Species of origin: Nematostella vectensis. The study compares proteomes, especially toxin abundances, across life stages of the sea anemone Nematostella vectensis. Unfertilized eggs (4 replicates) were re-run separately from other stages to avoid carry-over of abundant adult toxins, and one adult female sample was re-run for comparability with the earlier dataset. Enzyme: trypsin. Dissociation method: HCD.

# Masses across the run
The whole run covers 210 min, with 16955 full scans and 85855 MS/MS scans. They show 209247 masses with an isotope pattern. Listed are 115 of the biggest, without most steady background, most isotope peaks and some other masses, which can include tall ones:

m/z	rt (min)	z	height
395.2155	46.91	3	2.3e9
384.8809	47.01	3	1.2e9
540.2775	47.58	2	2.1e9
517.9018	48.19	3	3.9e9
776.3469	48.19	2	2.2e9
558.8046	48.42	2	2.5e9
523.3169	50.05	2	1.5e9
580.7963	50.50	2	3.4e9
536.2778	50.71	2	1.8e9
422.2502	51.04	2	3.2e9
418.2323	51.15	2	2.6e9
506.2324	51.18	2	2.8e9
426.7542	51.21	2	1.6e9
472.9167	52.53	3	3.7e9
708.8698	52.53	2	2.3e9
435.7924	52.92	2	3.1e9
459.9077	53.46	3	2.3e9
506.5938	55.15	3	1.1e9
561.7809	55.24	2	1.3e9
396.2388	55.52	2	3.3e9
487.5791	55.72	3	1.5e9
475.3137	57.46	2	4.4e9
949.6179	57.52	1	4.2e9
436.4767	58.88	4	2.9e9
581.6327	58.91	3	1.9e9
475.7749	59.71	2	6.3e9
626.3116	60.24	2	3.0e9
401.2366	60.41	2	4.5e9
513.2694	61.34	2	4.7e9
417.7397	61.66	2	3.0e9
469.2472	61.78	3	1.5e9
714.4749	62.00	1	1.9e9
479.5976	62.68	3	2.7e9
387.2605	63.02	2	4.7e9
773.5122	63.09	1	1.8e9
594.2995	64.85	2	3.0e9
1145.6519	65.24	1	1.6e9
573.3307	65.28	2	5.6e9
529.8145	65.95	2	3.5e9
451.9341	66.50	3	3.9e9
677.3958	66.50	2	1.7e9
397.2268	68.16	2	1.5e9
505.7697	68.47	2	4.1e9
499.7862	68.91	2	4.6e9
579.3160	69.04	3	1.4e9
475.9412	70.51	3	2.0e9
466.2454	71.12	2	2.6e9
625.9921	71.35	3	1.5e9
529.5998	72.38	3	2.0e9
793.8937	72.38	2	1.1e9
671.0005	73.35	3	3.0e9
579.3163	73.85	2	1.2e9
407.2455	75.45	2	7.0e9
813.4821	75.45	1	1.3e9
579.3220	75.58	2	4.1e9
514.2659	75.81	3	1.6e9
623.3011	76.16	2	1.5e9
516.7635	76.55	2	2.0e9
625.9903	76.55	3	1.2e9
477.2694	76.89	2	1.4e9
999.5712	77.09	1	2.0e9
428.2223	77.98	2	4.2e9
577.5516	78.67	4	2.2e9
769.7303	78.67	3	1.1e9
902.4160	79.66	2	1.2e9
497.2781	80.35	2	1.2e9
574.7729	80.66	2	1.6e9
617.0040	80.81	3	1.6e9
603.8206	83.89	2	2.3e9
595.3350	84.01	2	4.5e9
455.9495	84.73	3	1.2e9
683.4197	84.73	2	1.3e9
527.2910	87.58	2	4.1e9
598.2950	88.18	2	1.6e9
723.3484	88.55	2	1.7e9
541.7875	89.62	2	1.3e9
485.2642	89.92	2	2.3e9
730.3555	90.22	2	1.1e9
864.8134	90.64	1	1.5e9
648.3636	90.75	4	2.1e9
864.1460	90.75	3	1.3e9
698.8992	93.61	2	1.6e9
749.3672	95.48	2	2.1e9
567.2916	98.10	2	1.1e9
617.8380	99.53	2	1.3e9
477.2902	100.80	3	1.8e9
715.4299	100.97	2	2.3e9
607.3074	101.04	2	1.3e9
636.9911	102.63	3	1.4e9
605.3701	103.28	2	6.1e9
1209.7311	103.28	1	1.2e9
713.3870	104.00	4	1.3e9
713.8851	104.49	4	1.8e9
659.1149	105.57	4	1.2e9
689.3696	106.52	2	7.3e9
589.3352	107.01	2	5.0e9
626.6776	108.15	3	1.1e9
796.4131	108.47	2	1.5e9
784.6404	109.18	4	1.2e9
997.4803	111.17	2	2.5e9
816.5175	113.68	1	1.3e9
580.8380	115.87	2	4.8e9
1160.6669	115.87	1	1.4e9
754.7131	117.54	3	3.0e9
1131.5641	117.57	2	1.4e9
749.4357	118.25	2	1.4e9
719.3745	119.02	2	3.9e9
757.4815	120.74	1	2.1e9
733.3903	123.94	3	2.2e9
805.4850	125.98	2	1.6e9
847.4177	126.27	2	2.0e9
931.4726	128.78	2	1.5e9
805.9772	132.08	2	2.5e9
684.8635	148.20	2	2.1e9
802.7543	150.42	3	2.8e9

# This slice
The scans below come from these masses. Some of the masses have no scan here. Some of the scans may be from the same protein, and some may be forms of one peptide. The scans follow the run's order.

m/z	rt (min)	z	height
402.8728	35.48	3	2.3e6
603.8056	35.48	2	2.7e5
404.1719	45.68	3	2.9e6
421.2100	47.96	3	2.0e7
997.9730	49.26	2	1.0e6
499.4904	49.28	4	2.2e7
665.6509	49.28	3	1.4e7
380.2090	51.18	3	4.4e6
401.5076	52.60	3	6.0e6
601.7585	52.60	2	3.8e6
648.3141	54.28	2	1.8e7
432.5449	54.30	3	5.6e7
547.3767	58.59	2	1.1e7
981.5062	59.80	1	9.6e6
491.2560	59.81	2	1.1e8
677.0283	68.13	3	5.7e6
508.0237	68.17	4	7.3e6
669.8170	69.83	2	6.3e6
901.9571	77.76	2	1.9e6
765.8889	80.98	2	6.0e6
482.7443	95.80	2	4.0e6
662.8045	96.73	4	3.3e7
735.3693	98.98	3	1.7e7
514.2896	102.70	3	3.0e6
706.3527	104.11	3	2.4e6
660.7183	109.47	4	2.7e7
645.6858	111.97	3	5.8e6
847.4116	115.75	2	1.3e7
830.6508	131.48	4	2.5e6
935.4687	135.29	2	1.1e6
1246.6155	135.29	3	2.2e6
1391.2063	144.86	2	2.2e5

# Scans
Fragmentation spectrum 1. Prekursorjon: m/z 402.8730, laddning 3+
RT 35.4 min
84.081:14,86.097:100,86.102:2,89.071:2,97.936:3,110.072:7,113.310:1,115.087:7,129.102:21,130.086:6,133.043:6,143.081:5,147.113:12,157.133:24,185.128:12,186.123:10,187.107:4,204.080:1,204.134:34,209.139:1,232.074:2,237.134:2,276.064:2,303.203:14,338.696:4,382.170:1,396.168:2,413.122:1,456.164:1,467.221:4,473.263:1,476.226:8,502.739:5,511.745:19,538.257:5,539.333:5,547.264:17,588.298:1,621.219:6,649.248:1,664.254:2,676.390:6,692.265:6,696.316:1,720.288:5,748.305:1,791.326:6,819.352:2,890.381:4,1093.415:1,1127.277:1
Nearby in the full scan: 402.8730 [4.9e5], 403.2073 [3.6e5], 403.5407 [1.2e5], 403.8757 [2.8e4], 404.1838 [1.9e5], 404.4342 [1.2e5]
Explained peaks: 84.08 = immonium K-NH3; 86.10 = immonium L/I; 110.07 = immonium H; 115.09 = internal AA-CO; 129.10 = y_1-H2O; 130.09 = y_1-NH3; 133.04 = immonium C(cam); 143.08 = internal AA; 147.11 = y_1; 157.13 = a_2; 185.13 = b_2; 186.12 = y_2-H2O; 187.11 = y_2-NH3; 204.08 = internal AC(cam)-CO; 204.13 = y_2; 209.14 = internal HV-CO; 232.07 = internal AC(cam); 237.13 = internal HV; 276.06 = internal C(cam)D; 303.20 = y_3; 338.70 = y_6++; 413.12 = internal C(cam)DH; 467.22 = y_8-H2O++; 473.26 = internal HHVV; 476.23 = y_8++; 502.74 = y_9-H2O++; 511.75 = y_9++; 538.26 = y_10-H2O++; 539.33 = y_5; 547.26 = y_10++; 676.39 = y_6
Plausible peptides: {"IAAC(cam)DHHVVGK": "high, 99%"}
From: Peptidase C1A papain C-terminal domain-containing protein (NEMVEDRAFT_v1g191860, A7SNX0)

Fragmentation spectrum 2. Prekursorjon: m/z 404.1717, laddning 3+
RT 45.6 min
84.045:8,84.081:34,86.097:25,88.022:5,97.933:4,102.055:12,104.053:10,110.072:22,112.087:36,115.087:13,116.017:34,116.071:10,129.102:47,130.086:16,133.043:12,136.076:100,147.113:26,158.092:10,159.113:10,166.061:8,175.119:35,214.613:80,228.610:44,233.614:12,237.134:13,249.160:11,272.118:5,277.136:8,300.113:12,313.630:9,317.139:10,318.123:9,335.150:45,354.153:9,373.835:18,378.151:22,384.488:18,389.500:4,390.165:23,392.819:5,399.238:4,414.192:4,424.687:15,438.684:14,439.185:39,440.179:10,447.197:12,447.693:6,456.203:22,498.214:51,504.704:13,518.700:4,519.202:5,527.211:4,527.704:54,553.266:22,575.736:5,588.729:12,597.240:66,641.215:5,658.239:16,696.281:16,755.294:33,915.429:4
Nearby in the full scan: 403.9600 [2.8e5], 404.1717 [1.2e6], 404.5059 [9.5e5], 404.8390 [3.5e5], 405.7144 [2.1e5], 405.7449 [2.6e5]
Explained peaks: 112.09 = immonium R-NH3; 116.02 = a_1; 133.04 = immonium C(cam); 136.08 = immonium Y; 158.09 = y_1-NH3; 175.12 = y_1; 228.61 = b_3++; 272.12 = a_2; 277.14 = b_4++; 300.11 = b_2; 317.14 = y_2-H2O; 318.12 = y_2-NH3; 335.15 = y_2; 378.15 = y_5++; 414.19 = internal RPC(cam); 438.68 = b_6++; 439.19 = b_3-NH3; 447.69 = y_6-NH3++; 456.20 = y_6++; 498.21 = y_3; 518.70 = b_7++; 519.20 = b_7++ M+1; 553.27 = b_4; 641.22 = y_4-NH3; 658.24 = y_4; 755.29 = y_5
Plausible peptides: {"C(pyrocam)RRPC(cam)YC(cam)R": "medium, 75%", "something else": "very low, 25%"}
From: Uncharacterized protein (NEMVEDRAFT_v1g245523, A7SIQ2), if the peptide is right

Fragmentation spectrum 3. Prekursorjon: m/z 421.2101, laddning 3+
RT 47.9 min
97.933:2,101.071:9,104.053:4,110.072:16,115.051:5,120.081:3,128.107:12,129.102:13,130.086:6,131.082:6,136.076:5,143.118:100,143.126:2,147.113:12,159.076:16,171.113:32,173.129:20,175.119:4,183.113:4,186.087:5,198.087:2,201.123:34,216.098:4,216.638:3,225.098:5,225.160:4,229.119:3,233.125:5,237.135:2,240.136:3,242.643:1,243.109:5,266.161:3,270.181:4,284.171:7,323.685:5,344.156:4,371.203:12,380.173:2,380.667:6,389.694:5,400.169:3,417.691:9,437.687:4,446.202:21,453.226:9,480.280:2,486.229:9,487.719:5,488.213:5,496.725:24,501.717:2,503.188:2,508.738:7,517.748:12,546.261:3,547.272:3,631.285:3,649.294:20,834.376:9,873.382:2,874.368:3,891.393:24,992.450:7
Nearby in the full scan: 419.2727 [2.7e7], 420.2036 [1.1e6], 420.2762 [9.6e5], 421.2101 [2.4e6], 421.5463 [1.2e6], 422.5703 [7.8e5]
Explained peaks: 101.07 = immonium Q; 110.07 = immonium H; 115.05 = internal GG; 129.10 = y_1-H2O; 130.09 = y_1-NH3; 131.08 = internal TG-CO; 136.08 = immonium Y; 143.12 = a_2; 147.11 = y_1; 159.08 = internal TG; 171.11 = b_2; 173.13 = internal VT-CO; 183.11 = internal VT-H2O; 186.09 = internal GQ; 198.09 = internal TGG-H2O; 201.12 = internal VT; 216.10 = internal TGG; 225.10 = internal SH; 243.11 = internal GGQ; 266.16 = y_2-H2O; 270.18 = b_3; 284.17 = y_2; 344.16 = internal TGGQ; 371.20 = y_3; 380.17 = y_6-H2O++; 380.67 = y_6-NH3++; 417.69 = y_7++; 437.69 = y_8-NH3++; 446.20 = y_8++; 486.23 = y_4; 487.72 = y_9-H2O++; 488.21 = y_9-NH3++; 496.73 = y_9++; 503.19 = internal YDSH; 546.26 = y_10++; 631.29 = y_5-H2O; 649.29 = y_5; 834.38 = y_7; 873.38 = y_8-H2O; 874.37 = y_8-NH3; 891.39 = y_8; 992.45 = y_9
Plausible peptides: {"GLVTGGQYDSHK": "high, 99%"}
From: Peptidase C1A papain C-terminal domain-containing protein (NEMVEDRAFT_v1g191860, A7SNX0)

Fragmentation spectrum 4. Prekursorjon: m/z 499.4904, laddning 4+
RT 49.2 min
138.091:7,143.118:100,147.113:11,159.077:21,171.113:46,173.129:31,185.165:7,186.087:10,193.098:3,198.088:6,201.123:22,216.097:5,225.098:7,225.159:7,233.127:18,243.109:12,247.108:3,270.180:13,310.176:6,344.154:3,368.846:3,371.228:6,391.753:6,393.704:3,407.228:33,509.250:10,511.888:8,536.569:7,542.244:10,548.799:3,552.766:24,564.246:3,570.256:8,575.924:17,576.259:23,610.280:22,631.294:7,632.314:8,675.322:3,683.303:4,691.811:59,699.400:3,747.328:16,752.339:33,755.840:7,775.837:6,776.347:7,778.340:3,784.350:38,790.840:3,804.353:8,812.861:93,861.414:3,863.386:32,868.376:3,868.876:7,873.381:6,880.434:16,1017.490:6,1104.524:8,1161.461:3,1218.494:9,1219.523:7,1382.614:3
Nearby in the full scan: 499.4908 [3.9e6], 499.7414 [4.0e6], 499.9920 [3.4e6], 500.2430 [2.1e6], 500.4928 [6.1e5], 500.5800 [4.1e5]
Against scan 3, the neutral mass is about 733.32 Da heavier. The peaks in common include scan 3's b_2, b_3 and y_1. Shifted by that mass, divided by the ion's charge: scan 3's y_2 to 1017.49 (y_8 here), y_3 to 1104.52 (y_9 here), y_5 to 1382.61 (y_11 here), y_7++ to 784.35 (y_13++ here), y_8++ to 812.86 (y_14++ here).
Explained peaks: 143.12 = a_2; 147.11 = y_1; 159.08 = internal TG; 171.11 = b_2; 173.13 = internal VT-CO; 186.09 = internal GQ; 198.09 = internal TGG-H2O; 201.12 = internal VT; 216.10 = internal TGG; 225.10 = internal SH; 243.11 = internal GGQ; 270.18 = b_3; 310.18 = y_2; 344.15 = internal TGGQ; 368.85 = y_9+++; 371.23 = b_4; 407.23 = y_3; 509.25 = y_8++; 542.24 = y_14+++; 552.77 = y_9++; 575.92 = y_15+++; 576.26 = y_15+++ M+1; 610.28 = y_10++; 683.30 = y_11-NH3++; 691.81 = y_11++; 747.33 = y_12-NH3++; 752.34 = y_6; 755.84 = y_12++; 775.84 = y_13-NH3++; 784.35 = y_13++; 804.35 = y_14-NH3++; 812.86 = y_14++; 863.39 = y_15++; 880.43 = y_7; 1017.49 = y_8; 1104.52 = y_9; 1382.61 = y_11
Plausible peptides: {"GLVTGGQYDSHKGC(cam)QPYK": "high, 99%"}
From: Peptidase C1A papain C-terminal domain-containing protein (NEMVEDRAFT_v1g191860, A7SNX0)

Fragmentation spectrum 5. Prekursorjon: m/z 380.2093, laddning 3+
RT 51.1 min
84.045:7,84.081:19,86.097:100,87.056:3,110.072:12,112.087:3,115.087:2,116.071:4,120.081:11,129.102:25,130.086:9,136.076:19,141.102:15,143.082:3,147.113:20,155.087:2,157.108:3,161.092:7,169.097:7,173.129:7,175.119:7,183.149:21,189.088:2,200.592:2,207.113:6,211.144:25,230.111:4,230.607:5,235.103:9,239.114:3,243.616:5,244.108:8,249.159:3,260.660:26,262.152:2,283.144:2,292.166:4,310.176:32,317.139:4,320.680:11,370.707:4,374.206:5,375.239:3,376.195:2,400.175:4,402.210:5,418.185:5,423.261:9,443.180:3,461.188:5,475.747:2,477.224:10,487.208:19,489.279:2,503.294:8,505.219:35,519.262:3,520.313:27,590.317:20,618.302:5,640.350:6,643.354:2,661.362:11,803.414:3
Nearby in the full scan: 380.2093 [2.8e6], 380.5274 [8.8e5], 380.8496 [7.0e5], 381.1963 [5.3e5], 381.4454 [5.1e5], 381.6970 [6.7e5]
Explained peaks: 84.08 = immonium K-NH3; 86.10 = immonium L/I; 112.09 = immonium R-NH3; 129.10 = y_1-H2O; 130.09 = y_1-NH3; 136.08 = immonium Y; 147.11 = y_1; 161.09 = internal TS-CO; 183.15 = internal IP-CO; 189.09 = internal TS; 200.59 = b_3-H2O++; 211.14 = internal IP; 244.11 = b_4-H2O++; 260.66 = y_4++; 292.17 = y_2-H2O; 310.18 = y_2; 317.14 = b_2; 374.21 = internal PLY; 400.18 = b_3-H2O; 418.19 = b_3; 423.26 = y_3; 477.22 = a_4; 487.21 = b_4-H2O; 505.22 = b_4; 520.31 = y_4; 618.30 = b_5
Plausible peptides: {"RC(cam)TSIPLYK as its M+1 isotope": "high, 99%"}
From: Uncharacterized protein (NEMVEDRAFT_v1g245523, A7SIQ2)

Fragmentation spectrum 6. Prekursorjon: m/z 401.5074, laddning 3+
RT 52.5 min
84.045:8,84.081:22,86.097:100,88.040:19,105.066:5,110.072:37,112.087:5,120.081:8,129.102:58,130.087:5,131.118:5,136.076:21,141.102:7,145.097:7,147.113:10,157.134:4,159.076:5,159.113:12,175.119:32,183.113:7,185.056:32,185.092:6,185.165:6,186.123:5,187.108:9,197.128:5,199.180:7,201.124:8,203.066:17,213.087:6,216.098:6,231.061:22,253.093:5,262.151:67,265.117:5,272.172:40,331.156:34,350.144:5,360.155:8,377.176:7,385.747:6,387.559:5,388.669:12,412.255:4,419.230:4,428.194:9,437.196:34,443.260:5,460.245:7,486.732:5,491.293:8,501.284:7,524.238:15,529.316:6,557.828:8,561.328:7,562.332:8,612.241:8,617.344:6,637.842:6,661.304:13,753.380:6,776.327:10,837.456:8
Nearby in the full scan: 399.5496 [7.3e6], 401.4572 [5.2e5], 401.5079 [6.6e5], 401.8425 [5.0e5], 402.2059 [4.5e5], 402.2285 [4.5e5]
Explained peaks: 88.04 = a_1; 110.07 = immonium H; 112.09 = immonium R-NH3; 120.08 = immonium F; 175.12 = y_1; 203.07 = a_2; 231.06 = b_2; 262.15 = y_2; 331.16 = y_5++; 350.14 = internal PDH; 360.16 = y_3-NH3; 377.18 = y_3; 388.67 = y_6++; 428.19 = y_7-H2O++; 437.20 = y_7++; 486.73 = y_8++; 612.24 = internal PDHFD; 661.30 = y_5; 776.33 = y_6
Plausible peptides: {"DDVPDHFDSR": "high, 99%"}
From: Peptidase C1A papain C-terminal domain-containing protein (NEMVEDRAFT_v1g191860, A7SNX0)

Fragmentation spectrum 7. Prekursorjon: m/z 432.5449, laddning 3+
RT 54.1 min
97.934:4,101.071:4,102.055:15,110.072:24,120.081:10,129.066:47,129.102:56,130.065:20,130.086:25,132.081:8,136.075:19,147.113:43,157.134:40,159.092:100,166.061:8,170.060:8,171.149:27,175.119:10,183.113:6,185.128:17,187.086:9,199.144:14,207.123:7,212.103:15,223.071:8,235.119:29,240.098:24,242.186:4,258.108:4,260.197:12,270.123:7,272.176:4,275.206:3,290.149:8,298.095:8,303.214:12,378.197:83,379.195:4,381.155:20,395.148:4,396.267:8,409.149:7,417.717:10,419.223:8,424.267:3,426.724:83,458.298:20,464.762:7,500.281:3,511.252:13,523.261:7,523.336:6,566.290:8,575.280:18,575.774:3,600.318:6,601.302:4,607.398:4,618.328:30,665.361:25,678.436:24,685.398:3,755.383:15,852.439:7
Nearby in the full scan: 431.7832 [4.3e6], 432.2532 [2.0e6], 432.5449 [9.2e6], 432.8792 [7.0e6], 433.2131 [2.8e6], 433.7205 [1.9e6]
Explained peaks: 101.07 = immonium Q; 102.06 = a_1; 110.07 = immonium H; 129.10 = y_1-H2O; 130.09 = y_1-NH3; 147.11 = y_1; 159.09 = immonium W; 207.12 = internal PH-CO; 235.12 = internal PH; 240.10 = b_2-H2O; 242.19 = y_2-H2O; 258.11 = b_2; 260.20 = y_2; 298.10 = internal HC(cam); 378.20 = y_6++; 395.15 = internal PHC(cam); 417.72 = y_7-H2O++; 426.72 = y_7++; 458.30 = y_4; 511.25 = y_8-NH3++; 575.28 = y_9-NH3++; 600.32 = y_5-H2O; 601.30 = y_5-NH3; 618.33 = y_5; 755.38 = y_6; 852.44 = y_7
Plausible peptides: {"EQWPHC(cam)PTIK": "high, 99%"}
From: Peptidase C1A papain C-terminal domain-containing protein (NEMVEDRAFT_v1g191860, A7SNX0)

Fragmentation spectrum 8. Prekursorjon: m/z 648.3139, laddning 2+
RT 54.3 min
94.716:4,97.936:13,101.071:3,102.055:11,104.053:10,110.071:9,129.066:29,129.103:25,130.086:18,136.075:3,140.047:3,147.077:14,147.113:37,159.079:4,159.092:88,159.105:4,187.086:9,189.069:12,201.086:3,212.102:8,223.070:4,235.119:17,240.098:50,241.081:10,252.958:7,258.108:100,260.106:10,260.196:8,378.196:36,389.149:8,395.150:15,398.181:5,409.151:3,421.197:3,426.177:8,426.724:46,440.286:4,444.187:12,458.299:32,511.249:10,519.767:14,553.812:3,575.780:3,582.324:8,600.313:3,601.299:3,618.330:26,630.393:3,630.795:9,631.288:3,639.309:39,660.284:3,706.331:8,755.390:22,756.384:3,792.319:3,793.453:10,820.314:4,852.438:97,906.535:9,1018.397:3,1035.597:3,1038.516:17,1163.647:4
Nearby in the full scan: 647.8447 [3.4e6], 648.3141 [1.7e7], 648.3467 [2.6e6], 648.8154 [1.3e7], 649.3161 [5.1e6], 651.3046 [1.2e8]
The same neutral mass as scan 7, in a different charge state and at about the same time. Shared peaks include scan 7's y_1, y_2, y_4, y_5, y_6, y_6++, y_7 and y_7++.
Explained peaks: 101.07 = immonium Q; 102.06 = a_1; 110.07 = immonium H; 129.10 = y_1-H2O; 130.09 = y_1-NH3; 147.11 = y_1; 159.09 = immonium W; 235.12 = internal PH; 240.10 = b_2-H2O; 241.08 = b_2-NH3; 258.11 = b_2; 260.20 = y_2; 378.20 = y_6++; 395.15 = internal PHC(cam); 421.20 = internal WPH; 426.18 = b_3-H2O; 426.72 = y_7++; 440.29 = y_4-H2O; 444.19 = b_3; 458.30 = y_4; 511.25 = y_8-NH3++; 519.77 = y_8++; 600.31 = y_5-H2O; 601.30 = y_5-NH3; 618.33 = y_5; 639.31 = parent-H2O++; 660.28 = b_5-H2O; 706.33 = internal PHC(cam)PTI; 755.39 = y_6; 820.31 = b_6-H2O; 852.44 = y_7; 1038.52 = y_8
Plausible peptides: {"EQWPHC(cam)PTIK": "high, 99%"}
From: Peptidase C1A papain C-terminal domain-containing protein (NEMVEDRAFT_v1g191860, A7SNX0)

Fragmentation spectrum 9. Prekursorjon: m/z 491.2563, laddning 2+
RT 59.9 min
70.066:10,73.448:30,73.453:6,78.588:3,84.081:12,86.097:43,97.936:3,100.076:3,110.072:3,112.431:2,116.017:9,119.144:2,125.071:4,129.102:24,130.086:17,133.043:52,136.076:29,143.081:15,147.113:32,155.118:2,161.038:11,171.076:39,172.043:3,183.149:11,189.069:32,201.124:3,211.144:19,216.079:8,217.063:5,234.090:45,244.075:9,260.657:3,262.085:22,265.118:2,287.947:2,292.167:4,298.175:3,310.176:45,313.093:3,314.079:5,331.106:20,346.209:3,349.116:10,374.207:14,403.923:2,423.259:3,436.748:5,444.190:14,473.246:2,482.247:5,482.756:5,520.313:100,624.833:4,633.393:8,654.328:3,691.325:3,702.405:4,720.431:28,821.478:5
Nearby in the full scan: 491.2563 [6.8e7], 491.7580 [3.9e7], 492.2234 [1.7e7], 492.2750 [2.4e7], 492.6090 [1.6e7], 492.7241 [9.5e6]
Explained peaks: 70.07 = immonium P; 84.08 = immonium K-NH3; 86.10 = immonium L/I; 129.10 = y_1-H2O; 130.09 = y_1-NH3; 133.04 = a_1; 136.08 = immonium Y; 147.11 = y_1; 183.15 = internal IP-CO; 201.12 = internal SI; 211.14 = internal IP; 234.09 = a_2; 244.08 = b_2-H2O; 260.66 = y_4++; 262.09 = b_2; 292.17 = y_2-H2O; 298.18 = internal SIP; 310.18 = y_2; 331.11 = b_3-H2O; 349.12 = b_3; 374.21 = internal PLY; 423.26 = y_3; 444.19 = b_4-H2O; 482.25 = parent-H2O++; 520.31 = y_4; 633.39 = y_5; 654.33 = b_6-H2O; 720.43 = y_6; 821.48 = y_7
Plausible peptides: {"C(cam)TSIPLYK": "high, 99%"}
From: Uncharacterized protein (NEMVEDRAFT_v1g245523, A7SIQ2)

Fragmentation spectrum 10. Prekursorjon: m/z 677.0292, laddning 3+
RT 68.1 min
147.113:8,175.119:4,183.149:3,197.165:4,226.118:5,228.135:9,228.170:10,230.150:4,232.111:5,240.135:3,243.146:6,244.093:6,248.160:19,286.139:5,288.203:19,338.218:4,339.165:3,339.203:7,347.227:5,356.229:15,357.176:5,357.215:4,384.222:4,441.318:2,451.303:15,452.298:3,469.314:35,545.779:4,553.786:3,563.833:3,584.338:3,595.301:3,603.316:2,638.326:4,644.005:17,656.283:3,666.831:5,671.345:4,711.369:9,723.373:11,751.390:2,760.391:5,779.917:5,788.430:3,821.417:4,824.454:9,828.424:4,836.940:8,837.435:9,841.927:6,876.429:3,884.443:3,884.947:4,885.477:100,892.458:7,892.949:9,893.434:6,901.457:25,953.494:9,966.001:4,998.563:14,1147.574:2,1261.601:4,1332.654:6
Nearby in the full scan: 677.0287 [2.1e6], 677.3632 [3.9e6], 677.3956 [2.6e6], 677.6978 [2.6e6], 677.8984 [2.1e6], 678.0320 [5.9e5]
Explained peaks: 147.11 = y_1; 228.17 = b_2; 230.15 = y_2-H2O; 248.16 = y_2; 339.17 = internal ENL-H2O; 339.20 = b_3-H2O; 347.23 = y_3; 357.18 = internal ENL; 357.22 = b_3; 545.78 = y_9++; 584.34 = b_5; 603.32 = b_11++; 644.01 = y_17+++; 666.83 = y_12++; 711.37 = y_6; 723.37 = y_13++; 751.39 = b_14-H2O++; 760.39 = b_14++; 779.92 = y_14++; 824.45 = y_7; 828.42 = y_15-NH3++; 836.94 = y_15++; 837.44 = y_15++ M+1; 841.93 = b_15++; 892.46 = y_16-H2O++; 892.95 = y_16-NH3++; 901.46 = y_16++; 953.49 = y_8; 1147.57 = y_10; 1332.65 = y_12
Plausible peptides: {"VKENLLANGHELSNYVTK": "high, 99%"}
From: V-type proton ATPase subunit C (NEMVEDRAFT_v1g160000, A7RL79)

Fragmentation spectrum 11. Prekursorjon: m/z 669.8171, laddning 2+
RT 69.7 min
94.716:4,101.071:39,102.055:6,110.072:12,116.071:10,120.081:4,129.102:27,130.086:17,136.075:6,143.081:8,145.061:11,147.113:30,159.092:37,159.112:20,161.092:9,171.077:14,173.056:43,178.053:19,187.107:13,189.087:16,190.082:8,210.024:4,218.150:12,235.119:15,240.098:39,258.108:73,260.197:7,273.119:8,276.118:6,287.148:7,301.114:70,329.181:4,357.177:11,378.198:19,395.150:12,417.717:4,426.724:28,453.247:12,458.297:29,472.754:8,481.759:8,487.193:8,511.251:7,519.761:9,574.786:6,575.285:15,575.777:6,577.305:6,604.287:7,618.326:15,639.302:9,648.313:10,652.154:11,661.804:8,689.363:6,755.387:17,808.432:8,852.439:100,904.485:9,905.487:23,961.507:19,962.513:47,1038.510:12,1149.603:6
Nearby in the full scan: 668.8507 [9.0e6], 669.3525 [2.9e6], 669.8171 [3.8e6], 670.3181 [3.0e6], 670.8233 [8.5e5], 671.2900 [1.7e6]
Against scan 8, this peptide measures about 43.01 Da heavier. The peaks in common include that scan's y_4, y_5, y_6, y_6++, y_7, y_7++, y_8 and y_8++. Shifted by that mass: that scan's b_2 to 301.11, b_3 to 487.19.
Explained peaks: 101.07 = immonium Q; 102.06 = immonium E; 110.07 = immonium H; 129.10 = y_1-H2O; 130.09 = y_1-NH3; 145.06 = a_1; 147.11 = y_1; 159.09 = immonium W; 173.06 = b_1; 235.12 = internal PH; 260.20 = y_2; 273.12 = a_2; 301.11 = b_2; 378.20 = y_6++; 395.15 = internal PHC(cam); 417.72 = y_7-H2O++; 426.72 = y_7++; 458.30 = y_4; 487.19 = b_3; 511.25 = y_8-NH3++; 519.76 = y_8++; 574.79 = y_9-H2O++; 618.33 = y_5; 755.39 = y_6; 852.44 = y_7; 1038.51 = y_8
Plausible peptides: {"(carb)-EQWPHC(cam)PTIK": "fairly high, 90%"}
From: Peptidase C1A papain C-terminal domain-containing protein (NEMVEDRAFT_v1g191860, A7SNX0)

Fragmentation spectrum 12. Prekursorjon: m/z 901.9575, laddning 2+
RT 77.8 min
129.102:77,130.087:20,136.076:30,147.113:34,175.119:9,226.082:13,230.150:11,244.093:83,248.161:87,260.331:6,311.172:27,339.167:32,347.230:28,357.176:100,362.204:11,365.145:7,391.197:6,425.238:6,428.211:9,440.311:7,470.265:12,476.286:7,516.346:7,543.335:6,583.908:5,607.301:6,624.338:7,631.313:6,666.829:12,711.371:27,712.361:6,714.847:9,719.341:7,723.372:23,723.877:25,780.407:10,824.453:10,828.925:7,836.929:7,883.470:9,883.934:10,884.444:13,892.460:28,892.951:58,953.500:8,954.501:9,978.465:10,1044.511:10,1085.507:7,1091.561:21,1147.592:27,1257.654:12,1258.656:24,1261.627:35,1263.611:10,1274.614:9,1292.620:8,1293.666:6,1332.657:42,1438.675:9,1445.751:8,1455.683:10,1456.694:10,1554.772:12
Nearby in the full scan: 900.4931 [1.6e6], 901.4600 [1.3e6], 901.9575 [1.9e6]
Explained peaks: 129.10 = y_1-H2O; 130.09 = y_1-NH3; 136.08 = immonium Y; 147.11 = y_1; 226.08 = b_2-H2O; 230.15 = y_2-H2O; 244.09 = b_2; 248.16 = y_2; 339.17 = b_3-H2O; 347.23 = y_3; 357.18 = b_3; 365.15 = internal SNY; 470.27 = b_4; 607.30 = y_5-NH3; 624.34 = y_5; 631.31 = y_11++; 666.83 = y_12++; 711.37 = y_6; 712.36 = b_7; 714.85 = y_13-NH3++; 719.34 = b_13-H2O++; 723.37 = y_13++; 723.88 = y_13++ M+1; 824.45 = y_7; 836.93 = y_15++; 892.46 = parent-H2O++; 892.95 = parent-NH3++; 953.50 = y_8; 954.50 = y_8 M+1; 978.47 = b_9; 1091.56 = b_10; 1147.59 = y_10; 1261.63 = y_11; 1274.61 = b_12-H2O; 1292.62 = b_12; 1332.66 = y_12; 1438.68 = b_13-NH3; 1445.75 = y_13; 1455.68 = b_13; 1456.69 = b_13 M+1; 1554.77 = b_14
Plausible peptides: {"ENLLANGHELSNYVTK as its M+1 isotope": "high, 99%"}
From: V-type proton ATPase subunit C (NEMVEDRAFT_v1g160000, A7RL79)

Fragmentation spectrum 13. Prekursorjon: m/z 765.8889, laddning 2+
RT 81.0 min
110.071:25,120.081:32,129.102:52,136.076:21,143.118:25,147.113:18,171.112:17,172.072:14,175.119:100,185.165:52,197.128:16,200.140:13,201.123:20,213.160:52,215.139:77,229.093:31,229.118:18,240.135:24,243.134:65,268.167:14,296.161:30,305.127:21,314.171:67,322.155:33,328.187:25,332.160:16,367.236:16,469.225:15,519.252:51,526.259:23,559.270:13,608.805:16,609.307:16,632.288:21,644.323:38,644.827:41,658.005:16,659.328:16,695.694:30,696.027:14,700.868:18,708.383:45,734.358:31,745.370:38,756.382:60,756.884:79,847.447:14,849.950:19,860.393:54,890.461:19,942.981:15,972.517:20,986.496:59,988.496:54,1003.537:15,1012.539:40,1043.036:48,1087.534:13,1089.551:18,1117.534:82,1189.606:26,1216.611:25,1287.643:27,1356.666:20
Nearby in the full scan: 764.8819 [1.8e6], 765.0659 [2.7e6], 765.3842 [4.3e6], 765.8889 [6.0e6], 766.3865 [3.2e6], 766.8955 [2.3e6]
Explained peaks: 136.08 = immonium Y; 143.12 = internal AV-CO; 171.11 = internal AV; 175.12 = y_1; 201.12 = internal VE-CO; 215.14 = a_2; 229.12 = internal VE; 243.13 = b_2; 296.16 = b_3-H2O; 314.17 = b_3; 469.23 = y_3; 559.27 = y_8++; 608.81 = y_9++; 609.31 = y_9++ M+1; 632.29 = y_4; 644.32 = y_10++; 644.83 = y_10++ M+1; 700.87 = y_11++; 745.37 = y_5; 756.38 = parent-H2O++; 756.88 = parent-NH3++; 860.39 = y_6; 988.50 = y_7; 1117.53 = y_8; 1216.61 = y_9; 1287.64 = y_10
Plausible peptides: {"ELAVEKDIYMYR as its M+1 isotope": "high, 99%"}
From: Coatomer subunit epsilon (NEMVEDRAFT_v1g227384, A7SPR7)

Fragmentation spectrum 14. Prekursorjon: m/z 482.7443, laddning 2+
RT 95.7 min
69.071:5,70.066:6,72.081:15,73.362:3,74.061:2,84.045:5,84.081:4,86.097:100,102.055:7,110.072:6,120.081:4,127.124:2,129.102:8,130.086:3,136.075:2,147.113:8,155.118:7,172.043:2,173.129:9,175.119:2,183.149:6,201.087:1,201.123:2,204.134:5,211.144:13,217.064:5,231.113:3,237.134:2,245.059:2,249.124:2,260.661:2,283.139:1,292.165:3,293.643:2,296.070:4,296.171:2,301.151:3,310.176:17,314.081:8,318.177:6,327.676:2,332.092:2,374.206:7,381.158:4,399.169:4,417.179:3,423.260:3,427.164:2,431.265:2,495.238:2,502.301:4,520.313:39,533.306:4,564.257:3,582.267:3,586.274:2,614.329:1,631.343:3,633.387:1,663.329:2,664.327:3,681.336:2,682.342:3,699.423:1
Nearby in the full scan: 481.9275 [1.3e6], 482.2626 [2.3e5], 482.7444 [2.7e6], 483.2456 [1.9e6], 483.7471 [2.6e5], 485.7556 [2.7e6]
Relative to scan 9, the neutral mass is about 17.02 Da lighter. Recurring here: that scan's y_1, y_2, y_3, y_4 and y_4++. Shifted by that mass: scan 9's b_2 to 245.06, b_3 to 332.09.
Explained peaks: 70.07 = immonium P; 74.06 = immonium T; 84.08 = immonium K-NH3; 86.10 = immonium L/I; 129.10 = y_1-H2O; 130.09 = y_1-NH3; 136.08 = immonium Y; 147.11 = y_1; 173.13 = internal SI-CO; 183.15 = internal IP-CO; 201.12 = internal SI; 211.14 = internal IP; 217.06 = a_2; 245.06 = b_2; 260.66 = y_4++; 292.17 = y_2-H2O; 310.18 = y_2; 314.08 = b_3-H2O; 332.09 = b_3; 374.21 = internal PLY; 423.26 = y_3; 427.16 = b_4-H2O; 502.30 = y_4-H2O; 520.31 = y_4
Plausible peptides: {"C(pyrocam)TSIPLYK": "medium, 75%", "something else": "very low, 25%"}
From: Uncharacterized protein (NEMVEDRAFT_v1g245523, A7SIQ2), if the peptide is right

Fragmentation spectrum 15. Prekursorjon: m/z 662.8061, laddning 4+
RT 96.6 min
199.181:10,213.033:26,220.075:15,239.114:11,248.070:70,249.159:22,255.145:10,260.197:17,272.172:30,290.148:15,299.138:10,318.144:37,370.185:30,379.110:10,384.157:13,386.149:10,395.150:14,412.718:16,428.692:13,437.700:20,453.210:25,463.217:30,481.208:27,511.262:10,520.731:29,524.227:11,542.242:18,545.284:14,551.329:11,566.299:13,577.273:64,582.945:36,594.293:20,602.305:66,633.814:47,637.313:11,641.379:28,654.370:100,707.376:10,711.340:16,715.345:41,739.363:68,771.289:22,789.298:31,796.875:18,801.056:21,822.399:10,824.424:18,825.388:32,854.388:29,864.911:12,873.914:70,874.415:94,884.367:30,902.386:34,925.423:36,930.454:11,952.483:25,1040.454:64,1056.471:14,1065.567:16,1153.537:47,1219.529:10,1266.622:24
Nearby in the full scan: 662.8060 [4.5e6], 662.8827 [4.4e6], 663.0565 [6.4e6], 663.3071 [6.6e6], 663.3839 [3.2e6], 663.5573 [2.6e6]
Explained peaks: 220.08 = a_2; 239.11 = internal TH; 248.07 = b_2; 255.15 = y_2-NH3; 272.17 = y_2; 318.14 = internal PGY; 370.19 = y_6++; 379.11 = b_3; 384.16 = internal GYY; 386.15 = b_7-H2O++; 395.15 = b_7++; 463.22 = y_8++; 481.21 = internal PGYY; 520.73 = y_9++; 545.28 = y_4; 577.27 = y_10++; 582.95 = y_15+++; 594.29 = internal PGYYL; 602.31 = y_5; 633.81 = y_11++; 707.38 = internal PGYYLL; 715.35 = y_12++; 739.36 = y_6; 771.29 = b_7-H2O; 789.30 = b_7; 796.88 = y_13++; 801.06 = y_21+++; 825.39 = y_14++; 854.39 = y_7; 864.91 = y_15-H2O++; 873.91 = y_15++; 874.42 = y_15++ M+1; 884.37 = b_8-H2O; 902.39 = b_8; 925.42 = y_8; 930.45 = y_16++; 1040.45 = y_9; 1153.54 = y_10; 1219.53 = b_11; 1266.62 = y_11
Plausible peptides: {"SC(cam)MATHTLPGYYLLDADHGSWPR": "medium, 75%", "something else": "very low, 25%"}

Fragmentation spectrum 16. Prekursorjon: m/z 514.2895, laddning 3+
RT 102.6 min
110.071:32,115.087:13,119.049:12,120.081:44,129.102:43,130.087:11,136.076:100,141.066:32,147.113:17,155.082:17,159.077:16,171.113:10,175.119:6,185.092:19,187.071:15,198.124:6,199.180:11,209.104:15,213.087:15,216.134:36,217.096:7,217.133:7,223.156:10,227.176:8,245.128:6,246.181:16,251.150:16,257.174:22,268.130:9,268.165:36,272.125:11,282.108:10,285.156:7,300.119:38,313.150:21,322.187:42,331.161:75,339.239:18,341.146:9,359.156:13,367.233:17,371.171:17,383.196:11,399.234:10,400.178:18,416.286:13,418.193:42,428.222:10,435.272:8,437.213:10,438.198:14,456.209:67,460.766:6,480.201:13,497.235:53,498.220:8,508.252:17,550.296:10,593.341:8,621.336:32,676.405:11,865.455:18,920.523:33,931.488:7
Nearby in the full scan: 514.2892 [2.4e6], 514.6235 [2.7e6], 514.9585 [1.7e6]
Explained peaks: none
Plausible peptides: no confident match

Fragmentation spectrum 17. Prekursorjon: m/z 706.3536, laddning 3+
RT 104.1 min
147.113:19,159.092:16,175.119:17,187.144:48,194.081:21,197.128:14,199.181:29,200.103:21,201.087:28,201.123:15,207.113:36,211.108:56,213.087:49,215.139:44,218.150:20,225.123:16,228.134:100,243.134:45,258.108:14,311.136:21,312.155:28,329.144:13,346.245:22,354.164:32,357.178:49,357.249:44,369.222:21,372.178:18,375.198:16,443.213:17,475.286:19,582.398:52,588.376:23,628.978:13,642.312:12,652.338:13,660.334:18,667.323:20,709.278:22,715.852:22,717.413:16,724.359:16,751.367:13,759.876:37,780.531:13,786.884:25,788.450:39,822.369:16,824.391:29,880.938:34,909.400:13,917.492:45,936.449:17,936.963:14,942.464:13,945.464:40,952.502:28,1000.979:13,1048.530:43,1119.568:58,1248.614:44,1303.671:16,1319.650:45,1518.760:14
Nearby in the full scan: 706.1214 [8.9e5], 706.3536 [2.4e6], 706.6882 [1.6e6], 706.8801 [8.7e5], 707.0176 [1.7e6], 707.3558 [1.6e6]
Explained peaks: 147.11 = y_1; 200.10 = internal AQ; 201.09 = internal EA; 201.12 = y_2-NH3; 211.11 = b_2-NH3; 215.14 = internal EL-CO; 218.15 = y_2; 225.12 = internal EL-H2O; 228.13 = b_2; 243.13 = internal EL; 258.11 = internal QE; 311.14 = internal EAQ-H2O; 329.14 = internal EAQ; 346.25 = y_3; 354.16 = internal ELE-H2O; 357.18 = b_3; 372.18 = internal ELE; 443.21 = internal ELEA; 475.29 = y_4; 588.38 = y_5; 652.34 = b_6-H2O; 660.33 = y_12++; 715.85 = y_13-NH3++; 717.41 = y_6; 724.36 = y_13++; 751.37 = y_14-NH3++; 759.88 = y_14++; 788.45 = y_7; 824.39 = y_15++; 880.94 = y_16++; 917.49 = y_8; 936.45 = y_17-H2O++; 945.46 = y_17++; 1000.98 = y_18-NH3++; 1048.53 = y_9; 1119.57 = y_10; 1248.61 = y_11; 1319.65 = y_12; 1518.76 = y_14
Plausible peptides: {"VQELEAQAEAMEAELEKAK": "high, 99%"}
From: Tropomyosin (NEMVEDRAFT_v1g237239, Q6S5G5)

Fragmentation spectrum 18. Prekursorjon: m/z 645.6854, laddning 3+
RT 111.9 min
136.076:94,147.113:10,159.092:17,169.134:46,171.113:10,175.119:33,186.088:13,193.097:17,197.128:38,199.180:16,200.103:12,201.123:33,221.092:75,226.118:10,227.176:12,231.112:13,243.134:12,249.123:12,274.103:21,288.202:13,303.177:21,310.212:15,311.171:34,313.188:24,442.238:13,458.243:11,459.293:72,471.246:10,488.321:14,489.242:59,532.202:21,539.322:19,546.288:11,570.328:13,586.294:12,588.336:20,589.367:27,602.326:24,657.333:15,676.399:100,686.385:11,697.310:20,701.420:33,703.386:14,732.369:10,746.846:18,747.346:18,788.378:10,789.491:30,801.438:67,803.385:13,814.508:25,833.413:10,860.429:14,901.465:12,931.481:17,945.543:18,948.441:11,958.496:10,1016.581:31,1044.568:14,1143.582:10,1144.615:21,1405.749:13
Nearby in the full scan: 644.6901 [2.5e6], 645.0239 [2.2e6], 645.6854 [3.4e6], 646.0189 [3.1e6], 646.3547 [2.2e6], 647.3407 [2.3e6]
Explained peaks: 136.08 = immonium Y; 147.11 = y_1; 193.10 = a_2; 221.09 = b_2; 310.21 = internal LPV; 311.17 = internal PVN; 313.19 = internal PSK; 458.24 = internal PVNF; 459.29 = y_4; 489.24 = internal VNFQ; 570.33 = y_5-H2O; 588.34 = y_5; 657.33 = internal PVNFQA; 701.42 = y_6; 703.39 = y_12++; 801.44 = y_14++; 814.51 = y_7; 901.47 = b_8-H2O; 945.54 = y_8; 1016.58 = y_9; 1405.75 = y_12
Plausible peptides: {"YGLPVNFQAMLLEPSKK": "high, 99%"}
From: V-type proton ATPase subunit C (NEMVEDRAFT_v1g160000, A7RL79)
Probably mixed in: TPLNLFQSGGQISTTVLR (3+), giving 175.12 = y_1; 288.20 = y_2; 488.32 = y_4; 539.32 = b_5; 589.37 = y_5; 676.40 = y_6; 686.39 = b_6; 958.50 = b_9; 1143.58 = b_11

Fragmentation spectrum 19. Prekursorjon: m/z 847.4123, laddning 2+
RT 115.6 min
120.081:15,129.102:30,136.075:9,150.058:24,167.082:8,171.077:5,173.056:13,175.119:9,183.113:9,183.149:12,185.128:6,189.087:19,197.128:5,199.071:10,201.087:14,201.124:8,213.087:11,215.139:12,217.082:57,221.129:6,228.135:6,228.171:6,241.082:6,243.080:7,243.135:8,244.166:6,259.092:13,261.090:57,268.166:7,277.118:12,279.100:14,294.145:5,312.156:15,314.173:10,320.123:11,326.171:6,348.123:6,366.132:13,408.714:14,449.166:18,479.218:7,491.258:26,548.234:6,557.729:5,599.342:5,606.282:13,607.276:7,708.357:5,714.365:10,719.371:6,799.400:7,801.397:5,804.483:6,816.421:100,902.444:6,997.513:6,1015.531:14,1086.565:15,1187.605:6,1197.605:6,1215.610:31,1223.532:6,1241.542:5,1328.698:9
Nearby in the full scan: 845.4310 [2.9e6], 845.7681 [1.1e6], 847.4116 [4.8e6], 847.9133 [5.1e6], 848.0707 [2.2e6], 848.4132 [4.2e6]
Explained peaks: 150.06 = y_1; 228.17 = b_2; 261.09 = y_2-H2O; 279.10 = y_2; 314.17 = internal LAE; 348.12 = y_3-H2O; 366.13 = y_3; 479.22 = y_4; 599.34 = b_5; 708.36 = b_13++; 714.37 = b_6; 801.40 = b_7; 902.44 = b_8; 997.51 = b_9-H2O; 1015.53 = b_9; 1086.57 = b_10; 1197.61 = b_11-H2O; 1215.61 = b_11; 1328.70 = b_12
Plausible peptides: {"VKEELDSTLAELSEM": "high, 99%"}
From: Tropomyosin (NEMVEDRAFT_v1g237239, Q6S5G5)

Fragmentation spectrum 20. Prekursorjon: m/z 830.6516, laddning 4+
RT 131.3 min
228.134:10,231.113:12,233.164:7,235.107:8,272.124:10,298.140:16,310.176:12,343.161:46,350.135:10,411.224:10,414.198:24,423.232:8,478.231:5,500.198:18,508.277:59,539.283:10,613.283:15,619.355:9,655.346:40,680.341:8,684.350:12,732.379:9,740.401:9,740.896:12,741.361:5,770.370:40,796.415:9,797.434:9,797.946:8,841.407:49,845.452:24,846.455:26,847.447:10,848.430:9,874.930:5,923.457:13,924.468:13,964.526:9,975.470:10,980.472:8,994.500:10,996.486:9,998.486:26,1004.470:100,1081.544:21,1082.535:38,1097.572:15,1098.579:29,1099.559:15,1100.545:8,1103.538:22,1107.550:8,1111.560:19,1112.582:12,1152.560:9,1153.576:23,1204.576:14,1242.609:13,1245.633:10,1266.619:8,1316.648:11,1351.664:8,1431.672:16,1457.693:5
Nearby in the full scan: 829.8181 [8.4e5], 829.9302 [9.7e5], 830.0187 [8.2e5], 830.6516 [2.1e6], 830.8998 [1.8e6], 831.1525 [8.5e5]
Explained peaks: 235.11 = internal YA; 272.12 = a_3; 298.14 = internal PAE; 310.18 = y_2; 350.14 = internal YAD; 411.22 = y_3; 500.20 = b_5; 508.28 = y_4; 539.28 = internal PAEIQ; 613.28 = b_6; 655.35 = y_5; 770.37 = y_6; 841.41 = y_7; 975.47 = b_19-H2O++; 980.47 = b_9-H2O; 998.49 = b_9; 1004.47 = y_8; 1103.54 = y_9; 1111.56 = b_10; 1152.56 = y_21-NH3++; 1204.58 = y_10; 1242.61 = b_11; 1351.66 = y_11; 1457.69 = b_13
Plausible peptides: {"SDPAEIQKEIMTNGPVEGAFTVYADFPTYK as its M+1 isotope": "fairly high, 90%", "SDPAEIQKEIMTN(deam)GPVEGAFTVYADFPTYK": "very low, 5%"}
A deamidated peptide is hard to tell from a heavier isotope of the unmodified one.
From: Peptidase C1A papain C-terminal domain-containing protein (NEMVEDRAFT_v1g191860, A7SNX0)

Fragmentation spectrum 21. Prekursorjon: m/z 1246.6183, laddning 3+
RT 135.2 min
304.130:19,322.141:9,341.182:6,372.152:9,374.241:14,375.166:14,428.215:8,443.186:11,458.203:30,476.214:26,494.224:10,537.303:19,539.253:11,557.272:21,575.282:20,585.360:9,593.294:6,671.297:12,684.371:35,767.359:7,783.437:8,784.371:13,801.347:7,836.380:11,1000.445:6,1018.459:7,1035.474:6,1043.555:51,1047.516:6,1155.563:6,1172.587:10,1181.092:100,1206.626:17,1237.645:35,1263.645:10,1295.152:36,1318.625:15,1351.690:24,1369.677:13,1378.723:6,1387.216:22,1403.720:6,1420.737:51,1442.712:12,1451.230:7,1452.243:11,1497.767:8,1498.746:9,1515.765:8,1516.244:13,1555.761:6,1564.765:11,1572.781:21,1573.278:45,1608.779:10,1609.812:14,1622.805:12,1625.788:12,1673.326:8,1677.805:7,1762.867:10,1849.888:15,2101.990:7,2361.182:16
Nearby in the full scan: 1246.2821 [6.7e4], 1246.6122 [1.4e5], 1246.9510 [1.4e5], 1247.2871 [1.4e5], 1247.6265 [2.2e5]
Explained peaks: 304.13 = b_3-H2O; 322.14 = b_3; 372.15 = internal NEQ; 374.24 = y_3; 375.17 = b_4-H2O; 428.22 = internal QAID; 443.19 = internal NEQA; 476.21 = b_5-H2O; 494.22 = b_5; 537.30 = y_4; 575.28 = b_6-H2O; 593.29 = b_6; 684.37 = y_5; 783.44 = y_6; 784.37 = internal PYVFYN; 836.38 = b_8; 1018.46 = b_10-NH3; 1035.47 = b_10; 1043.56 = y_8; 1047.52 = y_16++; 1172.59 = y_19-NH3++; 1181.09 = y_19++; 1206.63 = y_9; 1237.65 = y_20++; 1295.15 = y_21++; 1351.69 = y_22++; 1369.68 = y_10; 1387.22 = y_23++; 1442.71 = y_24-NH3++; 1451.23 = y_24++; 1497.77 = y_11; 1515.77 = y_25++; 1572.78 = y_26++; 1573.28 = y_26++ M+1; 1608.78 = y_12-NH3; 1625.79 = y_12; 1673.33 = b_29-H2O++; 1762.87 = y_13; 1849.89 = y_14; 2361.18 = y_19
Plausible peptides: {"SFSATVNEQAIDIPGLMISHQQYYPYVFYNIK as its M+1 isotope": "high, 99%"}
From: V-type proton ATPase subunit C (NEMVEDRAFT_v1g160000, A7RL79)

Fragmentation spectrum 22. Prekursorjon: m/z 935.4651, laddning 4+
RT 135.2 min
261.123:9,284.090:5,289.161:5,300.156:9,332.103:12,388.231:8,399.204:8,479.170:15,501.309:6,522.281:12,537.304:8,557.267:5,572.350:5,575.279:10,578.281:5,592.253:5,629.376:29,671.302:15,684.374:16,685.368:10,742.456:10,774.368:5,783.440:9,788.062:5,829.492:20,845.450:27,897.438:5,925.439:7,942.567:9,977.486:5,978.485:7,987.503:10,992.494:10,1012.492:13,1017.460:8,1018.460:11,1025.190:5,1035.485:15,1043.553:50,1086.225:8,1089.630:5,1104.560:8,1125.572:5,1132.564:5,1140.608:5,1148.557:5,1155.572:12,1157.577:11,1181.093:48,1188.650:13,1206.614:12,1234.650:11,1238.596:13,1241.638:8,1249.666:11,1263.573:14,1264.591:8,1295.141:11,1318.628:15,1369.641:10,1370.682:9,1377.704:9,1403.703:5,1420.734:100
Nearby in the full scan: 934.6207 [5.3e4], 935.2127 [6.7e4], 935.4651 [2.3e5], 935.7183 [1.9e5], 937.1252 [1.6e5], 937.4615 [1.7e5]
Explained peaks: 300.16 = internal AID; 399.20 = internal PGLM; 522.28 = y_8++; 537.30 = y_4; 575.28 = b_6-H2O; 684.37 = y_5; 783.44 = y_6; 925.44 = y_14++; 1017.46 = b_10-H2O; 1018.46 = b_10-NH3; 1035.49 = b_10; 1043.55 = y_8; 1132.56 = y_18++; 1148.56 = b_11; 1181.09 = y_19++; 1206.61 = y_9; 1263.57 = b_12; 1295.14 = y_21++
Plausible peptides: {"SFSATVNEQAIDIPGLMISHQQYYPYVFYNIK as its M+2 isotope": "fairly high, 90%"}
From: V-type proton ATPase subunit C (NEMVEDRAFT_v1g160000, A7RL79)

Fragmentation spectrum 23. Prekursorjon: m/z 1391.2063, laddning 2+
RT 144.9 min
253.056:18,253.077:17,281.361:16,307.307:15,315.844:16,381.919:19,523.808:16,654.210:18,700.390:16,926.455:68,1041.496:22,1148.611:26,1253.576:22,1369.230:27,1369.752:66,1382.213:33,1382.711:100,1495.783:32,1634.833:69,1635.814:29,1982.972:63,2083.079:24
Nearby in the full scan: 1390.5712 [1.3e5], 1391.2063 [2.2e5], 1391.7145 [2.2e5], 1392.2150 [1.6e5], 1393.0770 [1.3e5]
Explained peaks: 700.39 = b_7; 926.46 = y_8; 1041.50 = y_9; 1382.21 = parent-H2O++; 1382.71 = y_12; 1495.78 = y_13; 1982.97 = y_18
Plausible peptides: {"VGTLDTLVGLSDDLNKVDSFVESTTR": "low, 60%", "something else": "low, 40%"}
From: V-type proton ATPase subunit C (NEMVEDRAFT_v1g160000, A7RL79), if the peptide is right

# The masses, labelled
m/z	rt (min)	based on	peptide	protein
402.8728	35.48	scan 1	IAAC(cam)DHHVVGK	Peptidase C1A papain C-terminal domain-containing protein (A7SNX0)
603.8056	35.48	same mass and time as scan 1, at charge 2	IAAC(cam)DHHVVGK	Peptidase C1A papain C-terminal domain-containing protein (A7SNX0)
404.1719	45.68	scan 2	C(pyrocam)RRPC(cam)YC(cam)R (uncertain)	Uncharacterized protein (A7SIQ2), if the peptide is right
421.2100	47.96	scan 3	GLVTGGQYDSHK	Peptidase C1A papain C-terminal domain-containing protein (A7SNX0)
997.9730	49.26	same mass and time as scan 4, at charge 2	GLVTGGQYDSHKGC(cam)QPYK	Peptidase C1A papain C-terminal domain-containing protein (A7SNX0)
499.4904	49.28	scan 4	GLVTGGQYDSHKGC(cam)QPYK	Peptidase C1A papain C-terminal domain-containing protein (A7SNX0)
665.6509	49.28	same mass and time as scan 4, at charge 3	GLVTGGQYDSHKGC(cam)QPYK	Peptidase C1A papain C-terminal domain-containing protein (A7SNX0)
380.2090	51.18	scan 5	RC(cam)TSIPLYK as its M+1 isotope	Uncharacterized protein (A7SIQ2)
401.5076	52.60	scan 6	DDVPDHFDSR	Peptidase C1A papain C-terminal domain-containing protein (A7SNX0)
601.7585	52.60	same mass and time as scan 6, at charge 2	DDVPDHFDSR	Peptidase C1A papain C-terminal domain-containing protein (A7SNX0)
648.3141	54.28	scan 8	EQWPHC(cam)PTIK	Peptidase C1A papain C-terminal domain-containing protein (A7SNX0)
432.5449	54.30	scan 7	EQWPHC(cam)PTIK	Peptidase C1A papain C-terminal domain-containing protein (A7SNX0)
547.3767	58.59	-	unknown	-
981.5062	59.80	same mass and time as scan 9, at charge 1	C(cam)TSIPLYK	Uncharacterized protein (A7SIQ2)
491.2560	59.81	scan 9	C(cam)TSIPLYK	Uncharacterized protein (A7SIQ2)
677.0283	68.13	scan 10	VKENLLANGHELSNYVTK	V-type proton ATPase subunit C (A7RL79)
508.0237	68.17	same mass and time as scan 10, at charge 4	VKENLLANGHELSNYVTK	V-type proton ATPase subunit C (A7RL79)
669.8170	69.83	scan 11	(carb)-EQWPHC(cam)PTIK	Peptidase C1A papain C-terminal domain-containing protein (A7SNX0)
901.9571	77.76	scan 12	ENLLANGHELSNYVTK as its M+1 isotope	V-type proton ATPase subunit C (A7RL79)
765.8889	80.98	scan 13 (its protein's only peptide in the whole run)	ELAVEKDIYMYR as its M+1 isotope	Coatomer subunit epsilon (A7SPR7) (rests on one peptide)
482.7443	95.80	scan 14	C(pyrocam)TSIPLYK (uncertain)	Uncharacterized protein (A7SIQ2), if the peptide is right
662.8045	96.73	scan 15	SC(cam)MATHTLPGYYLLDADHGSWPR (uncertain)	-
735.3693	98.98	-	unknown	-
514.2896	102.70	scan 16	unknown	-
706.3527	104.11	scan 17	VQELEAQAEAMEAELEKAK	Tropomyosin (Q6S5G5)
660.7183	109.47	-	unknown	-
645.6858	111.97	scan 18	YGLPVNFQAMLLEPSKK	V-type proton ATPase subunit C (A7RL79)
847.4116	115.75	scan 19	VKEELDSTLAELSEM	Tropomyosin (Q6S5G5)
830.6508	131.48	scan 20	SDPAEIQKEIMTNGPVEGAFTVYADFPTYK as its M+1 isotope	Peptidase C1A papain C-terminal domain-containing protein (A7SNX0)
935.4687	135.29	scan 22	SFSATVNEQAIDIPGLMISHQQYYPYVFYNIK as its M+2 isotope	V-type proton ATPase subunit C (A7RL79)
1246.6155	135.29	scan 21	SFSATVNEQAIDIPGLMISHQQYYPYVFYNIK as its M+1 isotope	V-type proton ATPase subunit C (A7RL79)
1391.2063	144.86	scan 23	VGTLDTLVGLSDDLNKVDSFVESTTR (uncertain)	V-type proton ATPase subunit C (A7RL79), if the peptide is right

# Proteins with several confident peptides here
- Scans 1, 3, 4, 6, 7, 8, 11 and 20: 6 peptides of Peptidase C1A papain C-terminal domain-containing protein (NEMVEDRAFT_v1g191860, A7SNX0). These scans cover residues 2-21, 89-117 and 157-186 of its 259 residues.
- Scans 5 and 9: 2 peptides of Uncharacterized protein (NEMVEDRAFT_v1g245523, A7SIQ2). These scans cover residues 141-149 of its 157 residues. Scans 2 and 14 may belong here too.
- Scans 10, 12, 18, 21 and 22: 4 peptides of V-type proton ATPase subunit C (NEMVEDRAFT_v1g160000, A7RL79). These scans cover residues 84-101, 308-324 and 344-375 of its 381 residues. Scan 23 may belong here too.
- Scans 17 and 19: 2 peptides of Tropomyosin (NEMVEDRAFT_v1g237239, Q6S5G5). These scans cover residues 204-222 and 228-242 of its 242 residues.